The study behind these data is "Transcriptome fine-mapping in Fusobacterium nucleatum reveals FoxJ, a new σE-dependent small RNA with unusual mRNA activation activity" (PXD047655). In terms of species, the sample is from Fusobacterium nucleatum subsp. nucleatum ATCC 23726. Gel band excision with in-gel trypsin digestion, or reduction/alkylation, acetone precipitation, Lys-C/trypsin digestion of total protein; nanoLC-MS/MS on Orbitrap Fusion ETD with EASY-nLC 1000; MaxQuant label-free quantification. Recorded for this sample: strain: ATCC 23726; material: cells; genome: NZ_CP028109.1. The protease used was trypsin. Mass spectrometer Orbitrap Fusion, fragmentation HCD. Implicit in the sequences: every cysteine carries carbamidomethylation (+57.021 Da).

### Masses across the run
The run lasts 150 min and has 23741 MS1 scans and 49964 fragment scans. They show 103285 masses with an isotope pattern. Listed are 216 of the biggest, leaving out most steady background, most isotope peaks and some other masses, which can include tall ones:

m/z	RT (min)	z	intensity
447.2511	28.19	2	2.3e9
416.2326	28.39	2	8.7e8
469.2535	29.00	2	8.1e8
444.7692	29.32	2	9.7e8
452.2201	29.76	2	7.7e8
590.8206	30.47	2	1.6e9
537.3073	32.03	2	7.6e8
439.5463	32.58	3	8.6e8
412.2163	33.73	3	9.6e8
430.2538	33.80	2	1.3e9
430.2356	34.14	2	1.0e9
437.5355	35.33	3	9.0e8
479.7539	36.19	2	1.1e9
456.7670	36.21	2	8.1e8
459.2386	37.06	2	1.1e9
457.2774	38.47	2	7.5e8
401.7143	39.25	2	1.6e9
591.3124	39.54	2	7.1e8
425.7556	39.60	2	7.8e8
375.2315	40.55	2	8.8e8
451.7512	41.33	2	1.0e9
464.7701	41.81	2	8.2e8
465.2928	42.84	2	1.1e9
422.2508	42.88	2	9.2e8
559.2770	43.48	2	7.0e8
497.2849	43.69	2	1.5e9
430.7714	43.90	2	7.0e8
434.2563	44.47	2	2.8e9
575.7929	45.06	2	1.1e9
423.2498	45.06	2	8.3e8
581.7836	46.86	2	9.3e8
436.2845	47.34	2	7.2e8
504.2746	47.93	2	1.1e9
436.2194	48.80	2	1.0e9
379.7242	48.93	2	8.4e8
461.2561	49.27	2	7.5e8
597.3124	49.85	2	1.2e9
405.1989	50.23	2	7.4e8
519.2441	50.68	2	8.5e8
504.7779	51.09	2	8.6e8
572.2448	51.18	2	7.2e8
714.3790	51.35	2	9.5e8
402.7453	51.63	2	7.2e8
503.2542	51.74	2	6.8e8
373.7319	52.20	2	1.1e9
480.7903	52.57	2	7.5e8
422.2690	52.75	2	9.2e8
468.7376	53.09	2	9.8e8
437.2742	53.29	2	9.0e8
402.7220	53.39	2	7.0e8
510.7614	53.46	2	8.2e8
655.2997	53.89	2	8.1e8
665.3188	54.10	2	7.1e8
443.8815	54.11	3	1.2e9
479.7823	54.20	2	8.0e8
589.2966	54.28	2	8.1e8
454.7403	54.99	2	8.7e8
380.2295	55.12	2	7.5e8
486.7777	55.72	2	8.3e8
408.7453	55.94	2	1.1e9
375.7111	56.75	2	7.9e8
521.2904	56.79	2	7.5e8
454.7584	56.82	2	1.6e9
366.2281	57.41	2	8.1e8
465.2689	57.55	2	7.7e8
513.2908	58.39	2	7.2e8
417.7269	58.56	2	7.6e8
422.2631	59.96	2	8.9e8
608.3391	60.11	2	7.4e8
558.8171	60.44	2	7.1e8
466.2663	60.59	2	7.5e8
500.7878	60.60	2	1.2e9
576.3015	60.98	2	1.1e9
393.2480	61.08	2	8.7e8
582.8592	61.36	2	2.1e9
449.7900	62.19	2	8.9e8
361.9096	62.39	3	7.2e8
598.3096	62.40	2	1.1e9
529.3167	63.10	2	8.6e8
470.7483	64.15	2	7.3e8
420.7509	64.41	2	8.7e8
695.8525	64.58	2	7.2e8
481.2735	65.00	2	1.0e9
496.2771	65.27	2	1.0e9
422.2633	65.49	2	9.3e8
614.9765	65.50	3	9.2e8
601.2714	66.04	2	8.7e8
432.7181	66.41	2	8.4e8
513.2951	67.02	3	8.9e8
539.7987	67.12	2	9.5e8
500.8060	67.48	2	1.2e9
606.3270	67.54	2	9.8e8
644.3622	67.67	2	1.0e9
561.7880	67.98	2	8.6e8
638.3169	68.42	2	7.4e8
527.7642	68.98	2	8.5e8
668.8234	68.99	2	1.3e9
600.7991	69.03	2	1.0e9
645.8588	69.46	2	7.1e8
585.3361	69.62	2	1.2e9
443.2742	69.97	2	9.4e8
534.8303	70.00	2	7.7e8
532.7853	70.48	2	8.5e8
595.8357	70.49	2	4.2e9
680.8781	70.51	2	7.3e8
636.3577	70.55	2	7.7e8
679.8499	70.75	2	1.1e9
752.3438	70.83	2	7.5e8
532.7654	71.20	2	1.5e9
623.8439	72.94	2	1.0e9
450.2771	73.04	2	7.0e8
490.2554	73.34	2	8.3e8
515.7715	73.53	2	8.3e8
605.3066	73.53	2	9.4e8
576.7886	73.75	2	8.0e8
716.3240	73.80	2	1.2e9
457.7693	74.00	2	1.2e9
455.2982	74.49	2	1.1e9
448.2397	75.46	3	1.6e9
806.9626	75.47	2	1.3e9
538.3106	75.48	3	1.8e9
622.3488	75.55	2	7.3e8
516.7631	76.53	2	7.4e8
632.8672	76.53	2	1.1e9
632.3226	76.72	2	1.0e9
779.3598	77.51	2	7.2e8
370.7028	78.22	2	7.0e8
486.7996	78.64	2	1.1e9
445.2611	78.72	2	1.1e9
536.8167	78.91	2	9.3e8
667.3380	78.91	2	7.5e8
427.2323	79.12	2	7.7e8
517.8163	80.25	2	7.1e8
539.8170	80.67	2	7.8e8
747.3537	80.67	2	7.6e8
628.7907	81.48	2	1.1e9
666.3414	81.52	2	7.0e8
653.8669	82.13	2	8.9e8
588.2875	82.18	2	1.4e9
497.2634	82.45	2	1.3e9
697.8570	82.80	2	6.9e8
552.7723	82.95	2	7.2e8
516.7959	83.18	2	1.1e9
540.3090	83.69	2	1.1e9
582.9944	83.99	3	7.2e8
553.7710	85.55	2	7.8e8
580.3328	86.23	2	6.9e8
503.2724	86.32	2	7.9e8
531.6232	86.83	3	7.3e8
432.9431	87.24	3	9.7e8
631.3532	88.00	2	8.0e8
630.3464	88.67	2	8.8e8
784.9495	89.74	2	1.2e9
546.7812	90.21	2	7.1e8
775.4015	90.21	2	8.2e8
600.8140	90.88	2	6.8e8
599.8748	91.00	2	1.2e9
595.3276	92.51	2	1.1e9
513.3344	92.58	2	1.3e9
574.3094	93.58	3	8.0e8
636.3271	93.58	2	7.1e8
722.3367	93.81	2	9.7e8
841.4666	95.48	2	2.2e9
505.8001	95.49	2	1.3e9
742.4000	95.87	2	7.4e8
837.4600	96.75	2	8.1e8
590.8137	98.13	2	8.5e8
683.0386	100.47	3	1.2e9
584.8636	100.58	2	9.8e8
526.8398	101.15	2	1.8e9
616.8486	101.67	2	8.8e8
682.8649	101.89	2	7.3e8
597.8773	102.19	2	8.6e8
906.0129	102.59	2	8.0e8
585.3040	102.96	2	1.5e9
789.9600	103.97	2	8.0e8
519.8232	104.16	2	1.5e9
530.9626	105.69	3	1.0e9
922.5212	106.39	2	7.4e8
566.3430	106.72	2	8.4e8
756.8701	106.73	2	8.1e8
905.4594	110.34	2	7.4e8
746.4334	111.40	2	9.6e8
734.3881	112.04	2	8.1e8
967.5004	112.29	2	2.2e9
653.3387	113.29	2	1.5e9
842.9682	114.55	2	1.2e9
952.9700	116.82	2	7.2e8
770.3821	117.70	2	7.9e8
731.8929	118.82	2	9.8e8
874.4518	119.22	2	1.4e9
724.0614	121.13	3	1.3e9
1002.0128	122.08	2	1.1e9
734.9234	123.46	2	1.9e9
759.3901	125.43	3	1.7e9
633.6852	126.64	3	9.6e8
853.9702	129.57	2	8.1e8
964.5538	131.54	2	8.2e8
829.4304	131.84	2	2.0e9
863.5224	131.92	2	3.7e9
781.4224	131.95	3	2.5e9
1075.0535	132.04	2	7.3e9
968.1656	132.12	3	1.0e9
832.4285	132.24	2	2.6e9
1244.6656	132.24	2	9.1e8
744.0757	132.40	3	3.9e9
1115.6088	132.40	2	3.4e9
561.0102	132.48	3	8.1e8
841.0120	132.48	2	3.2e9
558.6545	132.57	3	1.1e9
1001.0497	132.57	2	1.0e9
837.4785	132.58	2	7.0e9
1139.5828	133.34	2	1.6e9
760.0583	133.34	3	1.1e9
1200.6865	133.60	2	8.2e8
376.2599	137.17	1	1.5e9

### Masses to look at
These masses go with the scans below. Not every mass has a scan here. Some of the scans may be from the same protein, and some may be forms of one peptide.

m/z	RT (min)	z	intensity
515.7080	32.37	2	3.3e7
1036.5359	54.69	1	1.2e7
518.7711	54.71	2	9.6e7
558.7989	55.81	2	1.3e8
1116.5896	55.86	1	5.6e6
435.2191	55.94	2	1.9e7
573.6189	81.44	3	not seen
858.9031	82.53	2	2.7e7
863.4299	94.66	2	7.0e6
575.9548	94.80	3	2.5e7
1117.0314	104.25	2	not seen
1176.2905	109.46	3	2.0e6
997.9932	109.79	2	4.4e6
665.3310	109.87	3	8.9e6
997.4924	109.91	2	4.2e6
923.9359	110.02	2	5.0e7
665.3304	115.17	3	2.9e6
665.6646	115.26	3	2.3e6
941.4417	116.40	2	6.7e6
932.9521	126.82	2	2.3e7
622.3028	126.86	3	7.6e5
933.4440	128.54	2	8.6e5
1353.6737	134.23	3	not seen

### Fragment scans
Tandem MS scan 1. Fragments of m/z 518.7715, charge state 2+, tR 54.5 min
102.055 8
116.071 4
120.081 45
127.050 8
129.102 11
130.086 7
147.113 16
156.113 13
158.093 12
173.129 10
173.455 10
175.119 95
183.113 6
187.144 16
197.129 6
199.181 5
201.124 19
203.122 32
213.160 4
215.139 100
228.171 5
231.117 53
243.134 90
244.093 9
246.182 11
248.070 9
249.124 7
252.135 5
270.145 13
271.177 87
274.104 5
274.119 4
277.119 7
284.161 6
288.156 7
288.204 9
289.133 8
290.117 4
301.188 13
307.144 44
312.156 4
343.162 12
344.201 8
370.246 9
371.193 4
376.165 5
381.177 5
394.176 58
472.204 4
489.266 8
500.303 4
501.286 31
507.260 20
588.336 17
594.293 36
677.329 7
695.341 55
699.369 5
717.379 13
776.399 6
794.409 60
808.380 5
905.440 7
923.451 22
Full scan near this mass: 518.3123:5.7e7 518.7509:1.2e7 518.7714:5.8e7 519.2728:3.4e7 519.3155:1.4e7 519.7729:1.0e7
Identified fragments:
ion	m/z
y1	147.113
y2	307.144
y3	394.176
y4	507.260
y5	594.293
y6	695.341
y7	794.409
y8	923.451
b2	243.134
y1-H2O	129.102
y1-NH3	130.086
y2-NH3	290.117
y3-H2O	376.165
y5-NH3 2+	289.133
y6-H2O	677.329
y7-H2O	776.399
y8-H2O	905.440
a2	215.139
int. VT-CO	173.129
int. VT-H2O	183.113
int. VT	201.124
int. SC	248.070
int. VTS-H2O	270.145
int. VTS	288.156
E immonium	102.055
First choice: IEVTSLSCK, probability 99%
From: MFS transporter (HMPREF0397_1482, D5RE47)

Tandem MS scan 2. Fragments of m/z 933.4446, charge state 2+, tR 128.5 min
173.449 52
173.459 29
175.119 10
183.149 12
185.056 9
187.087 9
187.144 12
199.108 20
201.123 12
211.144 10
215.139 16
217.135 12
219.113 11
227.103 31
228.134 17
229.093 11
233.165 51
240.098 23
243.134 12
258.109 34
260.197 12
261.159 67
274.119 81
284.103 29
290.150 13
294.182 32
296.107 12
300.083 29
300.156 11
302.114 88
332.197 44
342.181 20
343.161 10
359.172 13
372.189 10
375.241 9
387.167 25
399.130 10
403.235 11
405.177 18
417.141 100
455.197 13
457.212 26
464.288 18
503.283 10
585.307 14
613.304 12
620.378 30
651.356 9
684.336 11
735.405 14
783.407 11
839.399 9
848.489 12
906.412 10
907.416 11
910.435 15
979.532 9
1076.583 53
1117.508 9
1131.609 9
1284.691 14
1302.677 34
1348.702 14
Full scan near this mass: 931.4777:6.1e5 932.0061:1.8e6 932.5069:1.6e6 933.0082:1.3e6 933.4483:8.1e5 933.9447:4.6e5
Identified fragments:
ion	m/z
y2	294.182
y4	464.288
y6	620.378
y7	735.405
y8	848.489
y9	979.532
y10	1076.583
y12	1302.677
b2	302.114
b3	417.141
y3-H2O	375.241
b2-H2O	284.103
b3-H2O	399.130
a2	274.119
int. GVA	228.134
int. N[+0.9840]GVA	343.161
int. PEPM	455.197
int. PMLN[+0.9840]	457.212
int. PMLN[+0.9840]GV	613.304
First choice: DWDFPEPMLN[+0.9840]GVAVFK, probability 99%
From: MFS transporter (HMPREF0397_1482, D5RE47)

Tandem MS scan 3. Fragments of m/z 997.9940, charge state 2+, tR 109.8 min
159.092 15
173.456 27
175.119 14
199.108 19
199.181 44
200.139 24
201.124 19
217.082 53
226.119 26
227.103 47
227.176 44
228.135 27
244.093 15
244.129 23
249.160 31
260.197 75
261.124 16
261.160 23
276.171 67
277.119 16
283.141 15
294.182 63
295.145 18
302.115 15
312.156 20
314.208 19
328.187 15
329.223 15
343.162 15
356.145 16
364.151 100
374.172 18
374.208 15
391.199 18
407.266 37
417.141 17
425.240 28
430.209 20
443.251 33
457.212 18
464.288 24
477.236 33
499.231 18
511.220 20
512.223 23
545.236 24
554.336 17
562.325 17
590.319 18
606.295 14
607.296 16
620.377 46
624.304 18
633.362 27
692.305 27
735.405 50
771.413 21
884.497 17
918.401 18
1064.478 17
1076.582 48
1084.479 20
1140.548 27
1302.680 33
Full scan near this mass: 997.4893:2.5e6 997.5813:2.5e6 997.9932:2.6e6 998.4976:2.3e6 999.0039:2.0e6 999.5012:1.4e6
Identified fragments:
ion	m/z
y2	294.182
y4	464.288
y6	620.377
y7	735.405
y10	1076.582
y12	1302.680
b2	244.129
b3	430.209
b4	545.236
b5	692.305
b7	918.401
y2-H2O	276.171
b2-H2O	226.119
b2-NH3	227.103
b8-H2O 2+	499.231
int. GVA	228.135
int. N[+0.9840]GVA	343.162
int. FPE	374.172
int. DWD	417.141
int. PMLN[+0.9840]	457.212
W immonium	159.092
First choice: KDWDFPEPMLN[+0.9840]GVAVFK at M+1, probability 90%
From: MFS transporter (HMPREF0397_1482, D5RE47)

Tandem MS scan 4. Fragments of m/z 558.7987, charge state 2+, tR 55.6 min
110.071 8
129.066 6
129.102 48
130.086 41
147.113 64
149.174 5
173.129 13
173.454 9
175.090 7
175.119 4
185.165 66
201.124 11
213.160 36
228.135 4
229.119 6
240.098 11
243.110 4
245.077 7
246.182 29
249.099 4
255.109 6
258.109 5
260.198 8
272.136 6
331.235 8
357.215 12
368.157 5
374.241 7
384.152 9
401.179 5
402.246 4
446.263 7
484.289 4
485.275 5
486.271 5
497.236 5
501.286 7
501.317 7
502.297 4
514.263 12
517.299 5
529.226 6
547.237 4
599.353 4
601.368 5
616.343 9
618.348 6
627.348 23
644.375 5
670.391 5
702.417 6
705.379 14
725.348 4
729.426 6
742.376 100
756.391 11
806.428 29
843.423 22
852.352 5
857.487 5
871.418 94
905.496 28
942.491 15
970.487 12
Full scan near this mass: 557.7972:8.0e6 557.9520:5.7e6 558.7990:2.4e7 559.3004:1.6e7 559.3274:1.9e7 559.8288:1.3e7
Identified fragments:
ion	m/z
y1	147.113
y2	246.182
y8 2+	501.286
b2	272.136
b3	401.179
b4	514.263
b5	627.348
b6	742.376
b7	871.418
b8	970.487
y1-H2O	129.102
y1-NH3	130.086
y3-H2O	357.215
b2-NH3	255.109
b3-NH3	384.152
b4-NH3	497.236
b6-NH3	725.348
a4	486.271
a5	599.353
a7	843.423
a8	942.491
int. LD-CO	201.124
int. LD	229.119
int. DE	245.077
First choice: DREILDEVK, probability 99%
From: MFS transporter (HMPREF0397_1482, D5RE47)
Probably co-isolated: VIVTSTADAIK (2+, m/z 559.33): b2 213.160, y2 260.198, y3 331.235, y4 446.263, y5 517.299, y6 618.348, y7 705.379, y8 806.428, y9 905.496

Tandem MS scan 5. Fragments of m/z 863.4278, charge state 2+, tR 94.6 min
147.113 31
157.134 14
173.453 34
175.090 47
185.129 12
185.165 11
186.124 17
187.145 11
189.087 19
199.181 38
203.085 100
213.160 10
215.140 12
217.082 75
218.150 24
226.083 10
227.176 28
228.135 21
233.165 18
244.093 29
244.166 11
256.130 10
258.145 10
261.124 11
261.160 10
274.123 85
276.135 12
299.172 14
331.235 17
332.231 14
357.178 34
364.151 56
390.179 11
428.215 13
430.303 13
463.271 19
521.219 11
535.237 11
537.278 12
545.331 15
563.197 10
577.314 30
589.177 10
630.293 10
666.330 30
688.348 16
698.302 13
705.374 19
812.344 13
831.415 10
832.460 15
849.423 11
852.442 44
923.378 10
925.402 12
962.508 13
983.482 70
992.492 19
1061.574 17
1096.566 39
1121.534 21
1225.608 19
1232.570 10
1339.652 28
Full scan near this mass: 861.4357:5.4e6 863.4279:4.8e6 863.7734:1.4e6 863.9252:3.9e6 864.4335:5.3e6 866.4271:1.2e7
Identified fragments:
ion	m/z
y1	147.113
y3	332.231
y4	463.271
y5	577.314
y6	705.374
y7	852.442
y8	983.482
y9	1096.566
y10	1225.608
y11	1339.652
b2	203.085
b3	274.123
b6	630.293
y6-NH3	688.348
a2	175.090
int. ALN	299.172
int. LNE	357.178
int. FQN	390.179
int. ALNE	428.215
int. MFQN	521.219
First choice: AMALNEIMFQNMGKK, probability 99%
From: MFS transporter (HMPREF0397_1482, D5RE47)
Probably co-isolated: SEFLQECGMVDVIAK (2+, m/z 863.42): b2 217.082, y2 218.150, y3 331.235, b3 364.151, y4 430.303, y5 545.331, y8 832.460, y9 992.492, y10 1121.534

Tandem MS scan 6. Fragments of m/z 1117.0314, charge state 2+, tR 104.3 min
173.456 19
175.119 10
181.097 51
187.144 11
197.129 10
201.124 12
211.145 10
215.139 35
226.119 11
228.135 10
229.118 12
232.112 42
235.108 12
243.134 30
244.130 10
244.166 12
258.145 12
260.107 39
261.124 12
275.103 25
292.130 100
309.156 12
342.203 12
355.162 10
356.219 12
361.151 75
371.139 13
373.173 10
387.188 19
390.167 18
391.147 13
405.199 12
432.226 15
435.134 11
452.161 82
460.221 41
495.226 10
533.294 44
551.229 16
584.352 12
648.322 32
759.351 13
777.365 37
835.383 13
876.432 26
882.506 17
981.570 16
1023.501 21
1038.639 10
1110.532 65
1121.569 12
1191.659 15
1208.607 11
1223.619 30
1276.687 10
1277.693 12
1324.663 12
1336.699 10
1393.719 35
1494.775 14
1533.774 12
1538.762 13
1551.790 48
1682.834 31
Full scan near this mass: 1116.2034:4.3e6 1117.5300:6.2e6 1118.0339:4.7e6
Identified fragments:
ion	m/z
y3	405.199
y4	533.294
y5	648.322
y6	777.365
y7	876.432
y8	1023.501
y9	1110.532
y10	1223.619
y11	1336.699
y12	1393.719
y13	1494.775
y14	1551.790
y15	1682.834
b2	292.130
b3	452.161
b4	551.229
y2-H2O	258.145
y3-H2O	387.188
y6-H2O	759.351
y14-H2O	1533.774
b2-NH3	275.103
b3-NH3	435.134
int. IS	201.124
int. VE	229.118
int. CV-CO	232.112
int. SF	235.108
int. DK	244.130
int. CV	260.107
int. EDK-H2O	355.162
int. EDK	373.173
int. CVM	391.147
First choice: YQCVMGTGLISFVEDKEEK, probability 99%
From: MFS transporter (HMPREF0397_1482, D5RE47)

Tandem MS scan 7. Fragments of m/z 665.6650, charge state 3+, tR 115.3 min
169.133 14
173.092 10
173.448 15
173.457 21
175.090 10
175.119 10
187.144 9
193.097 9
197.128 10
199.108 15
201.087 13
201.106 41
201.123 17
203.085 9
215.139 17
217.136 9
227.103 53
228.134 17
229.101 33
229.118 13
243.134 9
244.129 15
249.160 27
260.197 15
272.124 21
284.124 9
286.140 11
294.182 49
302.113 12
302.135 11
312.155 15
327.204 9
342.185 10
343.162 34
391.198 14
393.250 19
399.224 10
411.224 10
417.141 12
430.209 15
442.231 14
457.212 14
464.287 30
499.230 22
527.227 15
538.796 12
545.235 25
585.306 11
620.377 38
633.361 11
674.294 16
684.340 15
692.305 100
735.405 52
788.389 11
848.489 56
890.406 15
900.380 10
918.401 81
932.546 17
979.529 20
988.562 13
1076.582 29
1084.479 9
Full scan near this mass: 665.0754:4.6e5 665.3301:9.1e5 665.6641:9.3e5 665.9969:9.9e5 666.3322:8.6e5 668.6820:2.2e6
Identified fragments:
ion	m/z
y2	294.182
y3	393.250
y3 2+	197.128
y4	464.287
y6	620.377
y7	735.405
y8	848.489
y9	979.529
y10	1076.582
y10 2+	538.796
b2	244.129
b3	430.209
b4	545.235
b5	692.305
b7	918.401
b2-NH3	227.103
b4-H2O	527.227
b5-H2O	674.294
b8-H2O 2+	499.230
a7	890.406
int. PM-CO	201.106
int. LN[+0.9840]-CO	201.123
int. GVA	228.134
int. PM	229.101
int. LN[+0.9840]	229.118
int. N[+0.9840]GV	272.124
int. LN[+0.9840]G	286.140
int. DW	302.113
int. GVAV	327.204
int. PML	342.185
int. N[+0.9840]GVA	343.162
int. DWD	417.141
int. PMLN[+0.9840]	457.212
First choice: KDWDFPEPMLN[+0.9840]GVAVFK at M+1, probability 90%
From: MFS transporter (HMPREF0397_1482, D5RE47)

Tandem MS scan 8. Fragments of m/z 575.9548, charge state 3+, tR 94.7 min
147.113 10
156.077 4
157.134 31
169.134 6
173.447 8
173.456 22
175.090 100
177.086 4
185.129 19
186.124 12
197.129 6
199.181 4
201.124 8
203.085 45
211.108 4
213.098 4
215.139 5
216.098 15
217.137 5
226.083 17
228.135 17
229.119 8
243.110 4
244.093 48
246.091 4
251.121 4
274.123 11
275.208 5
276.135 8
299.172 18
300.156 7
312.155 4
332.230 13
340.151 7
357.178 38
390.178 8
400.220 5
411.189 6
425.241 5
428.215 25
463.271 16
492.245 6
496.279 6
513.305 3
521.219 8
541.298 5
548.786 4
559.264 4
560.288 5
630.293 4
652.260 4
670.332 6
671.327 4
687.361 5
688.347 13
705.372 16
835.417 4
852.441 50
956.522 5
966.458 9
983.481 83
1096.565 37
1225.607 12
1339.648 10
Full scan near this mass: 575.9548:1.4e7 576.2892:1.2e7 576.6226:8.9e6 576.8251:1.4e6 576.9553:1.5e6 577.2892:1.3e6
The same neutral mass as scan 5, in a different charge state and at about the same time. Recurring here: that scan's y3, y4, y6, y7, y8, y9, y10 and y11.
Identified fragments:
ion	m/z
y1	147.113
y2	275.208
y3	332.230
y4	463.271
y6	705.372
y7	852.441
y8	983.481
y8 2+	492.245
y9	1096.565
y9 2+	548.786
y10	1225.607
y11	1339.648
y11 2+	670.332
b2	203.085
b3	274.123
b6	630.293
y5-NH3	560.288
y6-NH3	688.347
y7-NH3	835.417
y8-NH3	966.458
a2	175.090
int. AL-CO	157.134
int. AL	185.129
int. GK	186.124
int. NE-CO	216.098
int. NE-H2O	226.083
int. LN	228.135
int. QN	243.110
int. NE	244.093
int. NM	246.091
int. FQ	276.135
int. ALN	299.172
int. LNE	357.178
int. FQN	390.178
int. ALNE	428.215
int. MFQN	521.219
First choice: AMALNEIMFQNMGKK, probability 99%
From: MFS transporter (HMPREF0397_1482, D5RE47)

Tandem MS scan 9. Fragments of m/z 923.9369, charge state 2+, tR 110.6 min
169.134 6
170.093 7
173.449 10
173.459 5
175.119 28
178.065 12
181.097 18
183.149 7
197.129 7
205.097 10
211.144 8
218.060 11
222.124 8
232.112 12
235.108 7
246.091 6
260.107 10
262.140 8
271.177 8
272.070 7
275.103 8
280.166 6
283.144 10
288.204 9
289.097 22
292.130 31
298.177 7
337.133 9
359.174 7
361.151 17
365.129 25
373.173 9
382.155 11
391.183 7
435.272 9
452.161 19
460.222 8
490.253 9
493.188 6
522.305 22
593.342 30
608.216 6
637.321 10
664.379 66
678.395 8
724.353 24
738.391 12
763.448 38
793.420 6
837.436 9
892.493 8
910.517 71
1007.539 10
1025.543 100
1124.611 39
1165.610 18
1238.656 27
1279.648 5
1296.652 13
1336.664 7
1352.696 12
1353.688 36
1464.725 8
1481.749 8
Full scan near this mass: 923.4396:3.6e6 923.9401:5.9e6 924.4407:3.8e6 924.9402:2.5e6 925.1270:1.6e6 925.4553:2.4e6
Against scan 6, the neutral mass is about 386.19 Da lighter. The peaks in common include that scan's b2 and b3. Shifted by that mass: scan 6's y5 to 262.140 (y2 here), y6 to 391.183 (y3 here), y7 to 490.253 (y4 here), y8 to 637.321 (y5 here), y9 to 724.353 (y6 here).
Identified fragments:
ion	m/z
y2	262.140
y3	391.183
y4	490.253
y5	637.321
y6	724.353
y7	837.436
y9	1007.539
y11	1165.610
y12	1296.652
b2	292.130
b3	452.161
y3-H2O	373.173
b2-NH3	275.103
First choice: YQCVMGTGLISFVEDK, probability 99%
From: MFS transporter (HMPREF0397_1482, D5RE47)

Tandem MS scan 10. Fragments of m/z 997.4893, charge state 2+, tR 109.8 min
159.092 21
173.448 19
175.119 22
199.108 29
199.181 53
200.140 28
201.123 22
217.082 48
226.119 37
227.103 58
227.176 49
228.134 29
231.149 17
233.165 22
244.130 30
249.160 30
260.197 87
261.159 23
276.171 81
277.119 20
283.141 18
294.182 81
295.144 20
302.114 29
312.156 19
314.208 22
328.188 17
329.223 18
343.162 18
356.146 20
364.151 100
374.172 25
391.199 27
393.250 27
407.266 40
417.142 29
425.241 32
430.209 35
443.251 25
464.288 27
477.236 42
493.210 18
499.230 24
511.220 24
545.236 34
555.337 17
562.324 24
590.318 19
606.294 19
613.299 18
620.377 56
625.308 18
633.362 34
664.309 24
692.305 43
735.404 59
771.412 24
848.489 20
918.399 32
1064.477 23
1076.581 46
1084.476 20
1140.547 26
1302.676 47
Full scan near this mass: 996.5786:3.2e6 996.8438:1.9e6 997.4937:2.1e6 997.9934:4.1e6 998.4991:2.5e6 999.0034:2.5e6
Against scan 2, the neutral mass is about 128.09 Da heavier. The peaks in common include that scan's y2, y4, y6, y7, y8, y10 and y12. Shifted by that mass: scan 2's b2 to 430.209 (b3 here), b3 to 545.236 (b4 here).
Identified fragments:
ion	m/z
y2	294.182
y3	393.250
y4	464.288
y6	620.377
y7	735.404
y8	848.489
y10	1076.581
y12	1302.676
b2	244.130
b3	430.209
b4	545.236
b5	692.305
b7	918.399
y2-H2O	276.171
b2-H2O	226.119
b2-NH3	227.103
b8-H2O 2+	499.230
a5	664.309
int. GVA	228.134
int. N[+0.9840]GVA	343.162
int. FPE	374.172
int. DWD	417.142
int. PMLN[+0.9840]GV	613.299
W immonium	159.092
First choice: KDWDFPEPMLN[+0.9840]GVAVFK, probability 99%
From: MFS transporter (HMPREF0397_1482, D5RE47)

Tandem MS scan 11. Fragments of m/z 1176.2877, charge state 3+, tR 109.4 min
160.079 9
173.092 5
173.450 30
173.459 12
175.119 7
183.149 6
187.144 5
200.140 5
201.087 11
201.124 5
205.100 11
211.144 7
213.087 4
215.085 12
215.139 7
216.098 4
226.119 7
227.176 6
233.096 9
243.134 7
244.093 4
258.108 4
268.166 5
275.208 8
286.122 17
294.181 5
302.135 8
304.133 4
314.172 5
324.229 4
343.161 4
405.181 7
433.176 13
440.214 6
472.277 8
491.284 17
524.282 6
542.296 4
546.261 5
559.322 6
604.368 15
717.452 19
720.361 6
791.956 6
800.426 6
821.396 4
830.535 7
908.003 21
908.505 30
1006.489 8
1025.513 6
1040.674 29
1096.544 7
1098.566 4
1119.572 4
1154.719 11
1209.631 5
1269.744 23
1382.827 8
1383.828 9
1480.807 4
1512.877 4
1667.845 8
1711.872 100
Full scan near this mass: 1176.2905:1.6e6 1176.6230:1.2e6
Identified fragments: no assignments
First choice: unidentified

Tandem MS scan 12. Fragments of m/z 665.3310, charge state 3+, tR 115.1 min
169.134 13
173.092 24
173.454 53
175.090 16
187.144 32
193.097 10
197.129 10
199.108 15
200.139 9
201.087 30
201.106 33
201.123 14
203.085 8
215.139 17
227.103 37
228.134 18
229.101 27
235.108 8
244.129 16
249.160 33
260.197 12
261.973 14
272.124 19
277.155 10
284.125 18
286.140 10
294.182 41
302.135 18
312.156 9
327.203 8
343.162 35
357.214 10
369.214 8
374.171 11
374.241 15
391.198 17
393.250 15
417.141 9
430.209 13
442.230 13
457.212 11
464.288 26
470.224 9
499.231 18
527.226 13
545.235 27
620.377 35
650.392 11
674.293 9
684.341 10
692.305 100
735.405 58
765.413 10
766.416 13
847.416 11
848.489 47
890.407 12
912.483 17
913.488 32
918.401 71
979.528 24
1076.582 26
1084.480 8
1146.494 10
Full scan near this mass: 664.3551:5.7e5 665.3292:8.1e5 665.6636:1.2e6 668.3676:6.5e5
Same neutral mass as scan 10, at another charge, but 5 min later. Recurring here: that scan's b7, y2, y3, y4, y6, y7, y8 and y10.
Identified fragments:
ion	m/z
y2	294.182
y3	393.250
y3 2+	197.129
y4	464.288
y6	620.377
y7	735.405
y8	848.489
y9	979.528
y10	1076.582
b2	244.129
b3	430.209
b4	545.235
b5	692.305
b7	918.401
b9	1146.494
y2-NH3	277.155
b2-NH3	227.103
b4-H2O	527.226
b5-H2O	674.293
a7	890.407
int. PM-CO	201.106
int. GVA	228.134
int. PM	229.101
int. N[+0.9840]GV	272.124
int. LN[+0.9840]G	286.140
int. GVAV	327.203
int. N[+0.9840]GVA	343.162
int. FPE	374.171
int. DWD	417.141
int. PMLN[+0.9840]	457.212
First choice: KDWDFPEPMLN[+0.9840]GVAVFK, probability 99%
From: MFS transporter (HMPREF0397_1482, D5RE47)

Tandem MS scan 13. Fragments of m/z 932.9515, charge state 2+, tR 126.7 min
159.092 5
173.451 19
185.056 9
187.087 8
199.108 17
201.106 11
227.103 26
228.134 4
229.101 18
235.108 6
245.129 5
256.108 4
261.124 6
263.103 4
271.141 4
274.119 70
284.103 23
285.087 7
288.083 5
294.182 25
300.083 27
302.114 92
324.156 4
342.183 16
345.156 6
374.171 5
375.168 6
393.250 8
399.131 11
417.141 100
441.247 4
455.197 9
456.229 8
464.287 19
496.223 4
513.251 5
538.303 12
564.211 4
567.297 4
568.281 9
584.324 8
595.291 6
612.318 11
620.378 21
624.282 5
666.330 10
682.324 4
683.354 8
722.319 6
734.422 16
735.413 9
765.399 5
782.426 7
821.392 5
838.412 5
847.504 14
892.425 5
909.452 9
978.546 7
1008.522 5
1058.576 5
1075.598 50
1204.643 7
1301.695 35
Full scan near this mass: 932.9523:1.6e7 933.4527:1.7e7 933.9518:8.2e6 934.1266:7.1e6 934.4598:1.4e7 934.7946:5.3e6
Against scan 2, the neutral mass is about 0.99 Da lighter. Recurring here: scan 2's b2, b3, y2, y4 and y6. Moved by the same mass: scan 2's y7 to 734.422, y8 to 847.504, y9 to 978.546, y10 to 1075.598, y12 to 1301.695.
Identified fragments:
ion	m/z
y2	294.182
y3	393.250
y4	464.287
y6	620.378
y7	734.422
y8	847.504
y9	978.546
y10	1075.598
y10 2+	538.303
y11	1204.643
y12	1301.695
b2	302.114
b3	417.141
b4	564.211
y10-NH3	1058.576
b2-H2O	284.103
b3-H2O	399.131
a2	274.119
int. PE-CO	199.108
int. PM-CO	201.106
int. PE	227.103
int. LN	228.134
int. PM	229.101
int. DF-CO	235.108
int. FP	245.129
int. DF	263.103
int. NGV	271.141
int. PEP	324.156
int. PML	342.183
int. FPE	374.171
int. PEPM	455.197
int. PMLN	456.229
int. PMLNG	513.251
int. PEPML	568.281
int. PMLNGV	612.318
int. PEPMLN	682.324
W immonium	159.092
First choice: DWDFPEPMLNGVAVFK, probability 99%
From: MFS transporter (HMPREF0397_1482, D5RE47)

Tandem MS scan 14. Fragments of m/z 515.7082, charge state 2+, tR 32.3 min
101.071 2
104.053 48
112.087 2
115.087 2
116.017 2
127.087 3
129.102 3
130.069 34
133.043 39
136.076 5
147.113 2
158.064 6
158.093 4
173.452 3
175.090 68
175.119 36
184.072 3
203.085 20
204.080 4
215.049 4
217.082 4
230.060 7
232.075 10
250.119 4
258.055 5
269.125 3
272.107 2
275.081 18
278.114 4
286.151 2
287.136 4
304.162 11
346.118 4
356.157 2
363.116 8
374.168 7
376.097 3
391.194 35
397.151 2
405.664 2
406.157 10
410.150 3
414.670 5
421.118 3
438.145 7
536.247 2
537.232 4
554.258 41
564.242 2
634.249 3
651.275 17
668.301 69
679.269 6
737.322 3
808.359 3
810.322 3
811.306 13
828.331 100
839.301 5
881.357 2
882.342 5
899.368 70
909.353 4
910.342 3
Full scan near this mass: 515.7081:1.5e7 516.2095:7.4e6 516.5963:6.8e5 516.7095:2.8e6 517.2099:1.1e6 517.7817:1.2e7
Identified fragments:
ion	m/z
y1	175.119
y2	304.162
y3	391.194
y4	554.258
y5	668.301
y6	828.331
y6 2+	414.670
y7	899.368
b2	203.085
b3	363.116
y1-NH3	158.093
y2-H2O	286.151
y2-NH3	287.136
y3-NH3	374.168
y4-H2O	536.247
y4-NH3	537.232
y5-NH3	651.275
y6-H2O	810.322
y6-NH3	811.306
y6-H2O 2+	405.664
y6-NH3 2+	406.157
y7-H2O	881.357
y7-NH3	882.342
a2	175.090
int. AC-CO	204.080
int. SE	217.082
int. AC	232.075
int. NY-CO	250.119
int. CN	275.081
int. NY	278.114
int. ACN	346.118
int. CNY	438.145
M immonium	104.053
R-NH3 immonium	112.087
C(cam) immonium	133.043
Y immonium	136.076
First choice: MACNYSER, probability 99%
From: MFS transporter (HMPREF0397_1482, D5RE47)

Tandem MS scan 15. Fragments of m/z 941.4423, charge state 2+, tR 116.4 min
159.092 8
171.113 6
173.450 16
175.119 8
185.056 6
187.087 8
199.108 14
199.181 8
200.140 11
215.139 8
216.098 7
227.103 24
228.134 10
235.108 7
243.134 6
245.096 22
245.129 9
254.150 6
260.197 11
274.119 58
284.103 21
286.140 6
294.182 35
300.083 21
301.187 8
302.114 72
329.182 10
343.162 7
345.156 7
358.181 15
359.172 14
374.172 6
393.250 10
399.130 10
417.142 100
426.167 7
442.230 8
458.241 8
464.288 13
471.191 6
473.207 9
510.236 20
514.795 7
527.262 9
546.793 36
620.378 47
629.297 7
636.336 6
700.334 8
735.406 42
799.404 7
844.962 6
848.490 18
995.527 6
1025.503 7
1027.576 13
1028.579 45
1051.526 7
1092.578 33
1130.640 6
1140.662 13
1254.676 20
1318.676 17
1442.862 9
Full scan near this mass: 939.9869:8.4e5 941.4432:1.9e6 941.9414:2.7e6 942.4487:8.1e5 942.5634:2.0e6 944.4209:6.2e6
Compared with scan 2, the neutral mass is about 16.00 Da heavier. The peaks in common include scan 2's b2, b3, y2, y4, y6, y7 and y8. Moved by the same mass: scan 2's y9 to 995.527, y10 to 1092.578, y12 to 1318.676.
Identified fragments:
ion	m/z
y2	294.182
y3	393.250
y4	464.288
y6	620.378
y7	735.406
y8	848.490
y9	995.527
y10	1092.578
y10 2+	546.793
y12	1318.676
b2	302.114
b3	417.142
y10-CH4SO	1028.579
y10-CH4SO 2+	514.795
y12-CH4SO	1254.676
b2-H2O	284.103
b3-H2O	399.130
a2	274.119
int. VA	171.113
int. PE-CO	199.108
int. PE	227.103
int. GVA	228.134
int. PM[+15.9949]	245.096
int. FP	245.129
int. LN[+0.9840]G	286.140
int. N[+0.9840]GVA	343.162
int. PM[+15.9949]L	358.181
int. FPE	374.172
int. PEPM[+15.9949]	471.191
int. PM[+15.9949]LN[+0.9840]	473.207
int. PM[+15.9949]LN[+0.9840]GV	629.297
W immonium	159.092
First choice: DWDFPEPM[+15.9949]LN[+0.9840]GVAVFK, probability 99%
From: MFS transporter (HMPREF0397_1482, D5RE47)

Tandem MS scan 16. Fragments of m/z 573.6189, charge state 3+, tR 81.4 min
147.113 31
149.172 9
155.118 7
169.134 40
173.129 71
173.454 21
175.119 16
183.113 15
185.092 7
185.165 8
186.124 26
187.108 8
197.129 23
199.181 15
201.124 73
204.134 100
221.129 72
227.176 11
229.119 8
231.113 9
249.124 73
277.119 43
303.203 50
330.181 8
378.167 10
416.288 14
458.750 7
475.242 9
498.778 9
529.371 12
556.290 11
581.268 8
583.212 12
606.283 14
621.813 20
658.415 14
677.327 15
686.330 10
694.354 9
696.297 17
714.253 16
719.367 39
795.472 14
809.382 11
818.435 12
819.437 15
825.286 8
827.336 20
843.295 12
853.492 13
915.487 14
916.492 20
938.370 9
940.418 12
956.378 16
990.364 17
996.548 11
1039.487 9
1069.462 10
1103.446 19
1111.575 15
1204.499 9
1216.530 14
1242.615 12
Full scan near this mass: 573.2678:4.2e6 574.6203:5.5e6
Identified fragments:
ion	m/z
y1	147.113
y2	204.134
y3	303.203
y4	416.288
y5	529.371
y6	658.415
y7	795.472
y9	996.548
y9 2+	498.778
y10	1111.575
y10 2+	556.290
y11	1242.615
y11 2+	621.813
y12 2+	686.330
b2	201.124
y2-H2O	186.124
y2-NH3	187.108
y12-H2O 2+	677.327
b2-H2O	183.113
b3-H2O	330.181
a2	173.129
int. LI-CO	199.181
int. TF-CO	221.129
int. LI	227.176
int. TF-H2O	231.113
int. TF	249.124
int. FE	277.119
int. TFE	378.167
First choice: VTFEMDSNHELIVGK, probability 99%
From: MFS transporter (HMPREF0397_1482, D5RE47)

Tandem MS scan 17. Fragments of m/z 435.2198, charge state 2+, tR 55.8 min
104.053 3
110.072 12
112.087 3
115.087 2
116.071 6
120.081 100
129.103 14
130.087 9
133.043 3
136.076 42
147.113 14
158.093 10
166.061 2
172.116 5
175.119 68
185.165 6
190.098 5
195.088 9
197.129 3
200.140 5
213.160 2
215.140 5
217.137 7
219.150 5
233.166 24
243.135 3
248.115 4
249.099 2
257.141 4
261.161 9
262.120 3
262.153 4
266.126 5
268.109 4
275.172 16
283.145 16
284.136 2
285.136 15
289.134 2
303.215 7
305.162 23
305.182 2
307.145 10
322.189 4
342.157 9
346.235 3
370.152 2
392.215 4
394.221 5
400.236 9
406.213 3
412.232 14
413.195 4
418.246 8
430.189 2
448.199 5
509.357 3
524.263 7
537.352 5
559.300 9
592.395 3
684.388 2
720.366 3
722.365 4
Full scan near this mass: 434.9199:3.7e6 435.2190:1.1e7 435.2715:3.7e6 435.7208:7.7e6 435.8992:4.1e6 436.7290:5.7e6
Identified fragments:
ion	m/z
y1	147.113
y3	275.172
y4	412.232
y5	559.300
y6	722.365
y1-H2O	129.103
y1-NH3	130.087
y2-H2O	200.140
y4-H2O	394.221
b4-H2O 2+	289.134
a2	283.145
int. HGA	266.126
int. FHG	342.157
int. FHGA	413.195
int. YFH	448.199
H immonium	110.072
F immonium	120.081
Y immonium	136.076
First choice: FYFHGAK, probability 90%
From: MFS transporter (HMPREF0397_1482, D5RE47)

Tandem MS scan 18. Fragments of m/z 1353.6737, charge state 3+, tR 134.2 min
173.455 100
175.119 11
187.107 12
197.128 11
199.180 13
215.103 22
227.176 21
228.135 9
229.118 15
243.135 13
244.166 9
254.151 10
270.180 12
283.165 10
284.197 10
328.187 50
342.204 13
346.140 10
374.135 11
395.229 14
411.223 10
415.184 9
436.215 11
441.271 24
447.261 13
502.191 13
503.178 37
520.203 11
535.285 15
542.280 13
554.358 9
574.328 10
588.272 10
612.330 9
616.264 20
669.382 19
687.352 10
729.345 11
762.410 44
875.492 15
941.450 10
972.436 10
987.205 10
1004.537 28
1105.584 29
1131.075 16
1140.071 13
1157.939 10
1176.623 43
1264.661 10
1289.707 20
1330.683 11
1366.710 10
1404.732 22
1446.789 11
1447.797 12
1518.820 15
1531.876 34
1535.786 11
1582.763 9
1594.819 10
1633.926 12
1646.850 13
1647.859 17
Identified fragments: no assignments
First choice: no confident match

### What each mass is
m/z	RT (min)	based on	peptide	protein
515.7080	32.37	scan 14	MACNYSER	MFS transporter (D5RE47)
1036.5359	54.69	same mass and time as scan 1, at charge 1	IEVTSLSCK	MFS transporter (D5RE47)
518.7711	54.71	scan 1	IEVTSLSCK	MFS transporter (D5RE47)
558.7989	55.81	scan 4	DREILDEVK	MFS transporter (D5RE47)
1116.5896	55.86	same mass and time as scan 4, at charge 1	DREILDEVK	MFS transporter (D5RE47)
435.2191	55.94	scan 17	FYFHGAK	MFS transporter (D5RE47)
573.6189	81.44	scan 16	VTFEMDSNHELIVGK	MFS transporter (D5RE47)
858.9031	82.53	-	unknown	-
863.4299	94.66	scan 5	AMALNEIMFQNMGKK	MFS transporter (D5RE47)
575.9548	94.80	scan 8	AMALNEIMFQNMGKK	MFS transporter (D5RE47)
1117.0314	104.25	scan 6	YQCVMGTGLISFVEDKEEK	MFS transporter (D5RE47)
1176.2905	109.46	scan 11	unknown	-
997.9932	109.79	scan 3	KDWDFPEPMLN[+0.9840]GVAVFK at M+1	MFS transporter (D5RE47)
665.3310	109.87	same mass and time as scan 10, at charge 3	KDWDFPEPMLN[+0.9840]GVAVFK	MFS transporter (D5RE47)
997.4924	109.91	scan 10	KDWDFPEPMLN[+0.9840]GVAVFK	MFS transporter (D5RE47)
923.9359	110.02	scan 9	YQCVMGTGLISFVEDK	MFS transporter (D5RE47)
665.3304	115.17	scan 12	KDWDFPEPMLN[+0.9840]GVAVFK	MFS transporter (D5RE47)
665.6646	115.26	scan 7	KDWDFPEPMLN[+0.9840]GVAVFK at M+1	MFS transporter (D5RE47)
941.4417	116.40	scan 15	DWDFPEPM[+15.9949]LN[+0.9840]GVAVFK	MFS transporter (D5RE47)
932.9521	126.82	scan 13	DWDFPEPMLNGVAVFK	MFS transporter (D5RE47)
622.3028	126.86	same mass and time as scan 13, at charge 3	DWDFPEPMLNGVAVFK	MFS transporter (D5RE47)
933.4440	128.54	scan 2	DWDFPEPMLN[+0.9840]GVAVFK	MFS transporter (D5RE47)
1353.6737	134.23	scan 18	unknown	-

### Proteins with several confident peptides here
- Scans 1, 2, 3, 4, 5, 6, 7, 8, 9, 10, 12, 13, 14, 15, 16 and 17: 10 peptides of MFS transporter (HMPREF0397_1482, D5RE47). These scans cover residues 5-13, 54-60 and 74-155 of its 158 residues.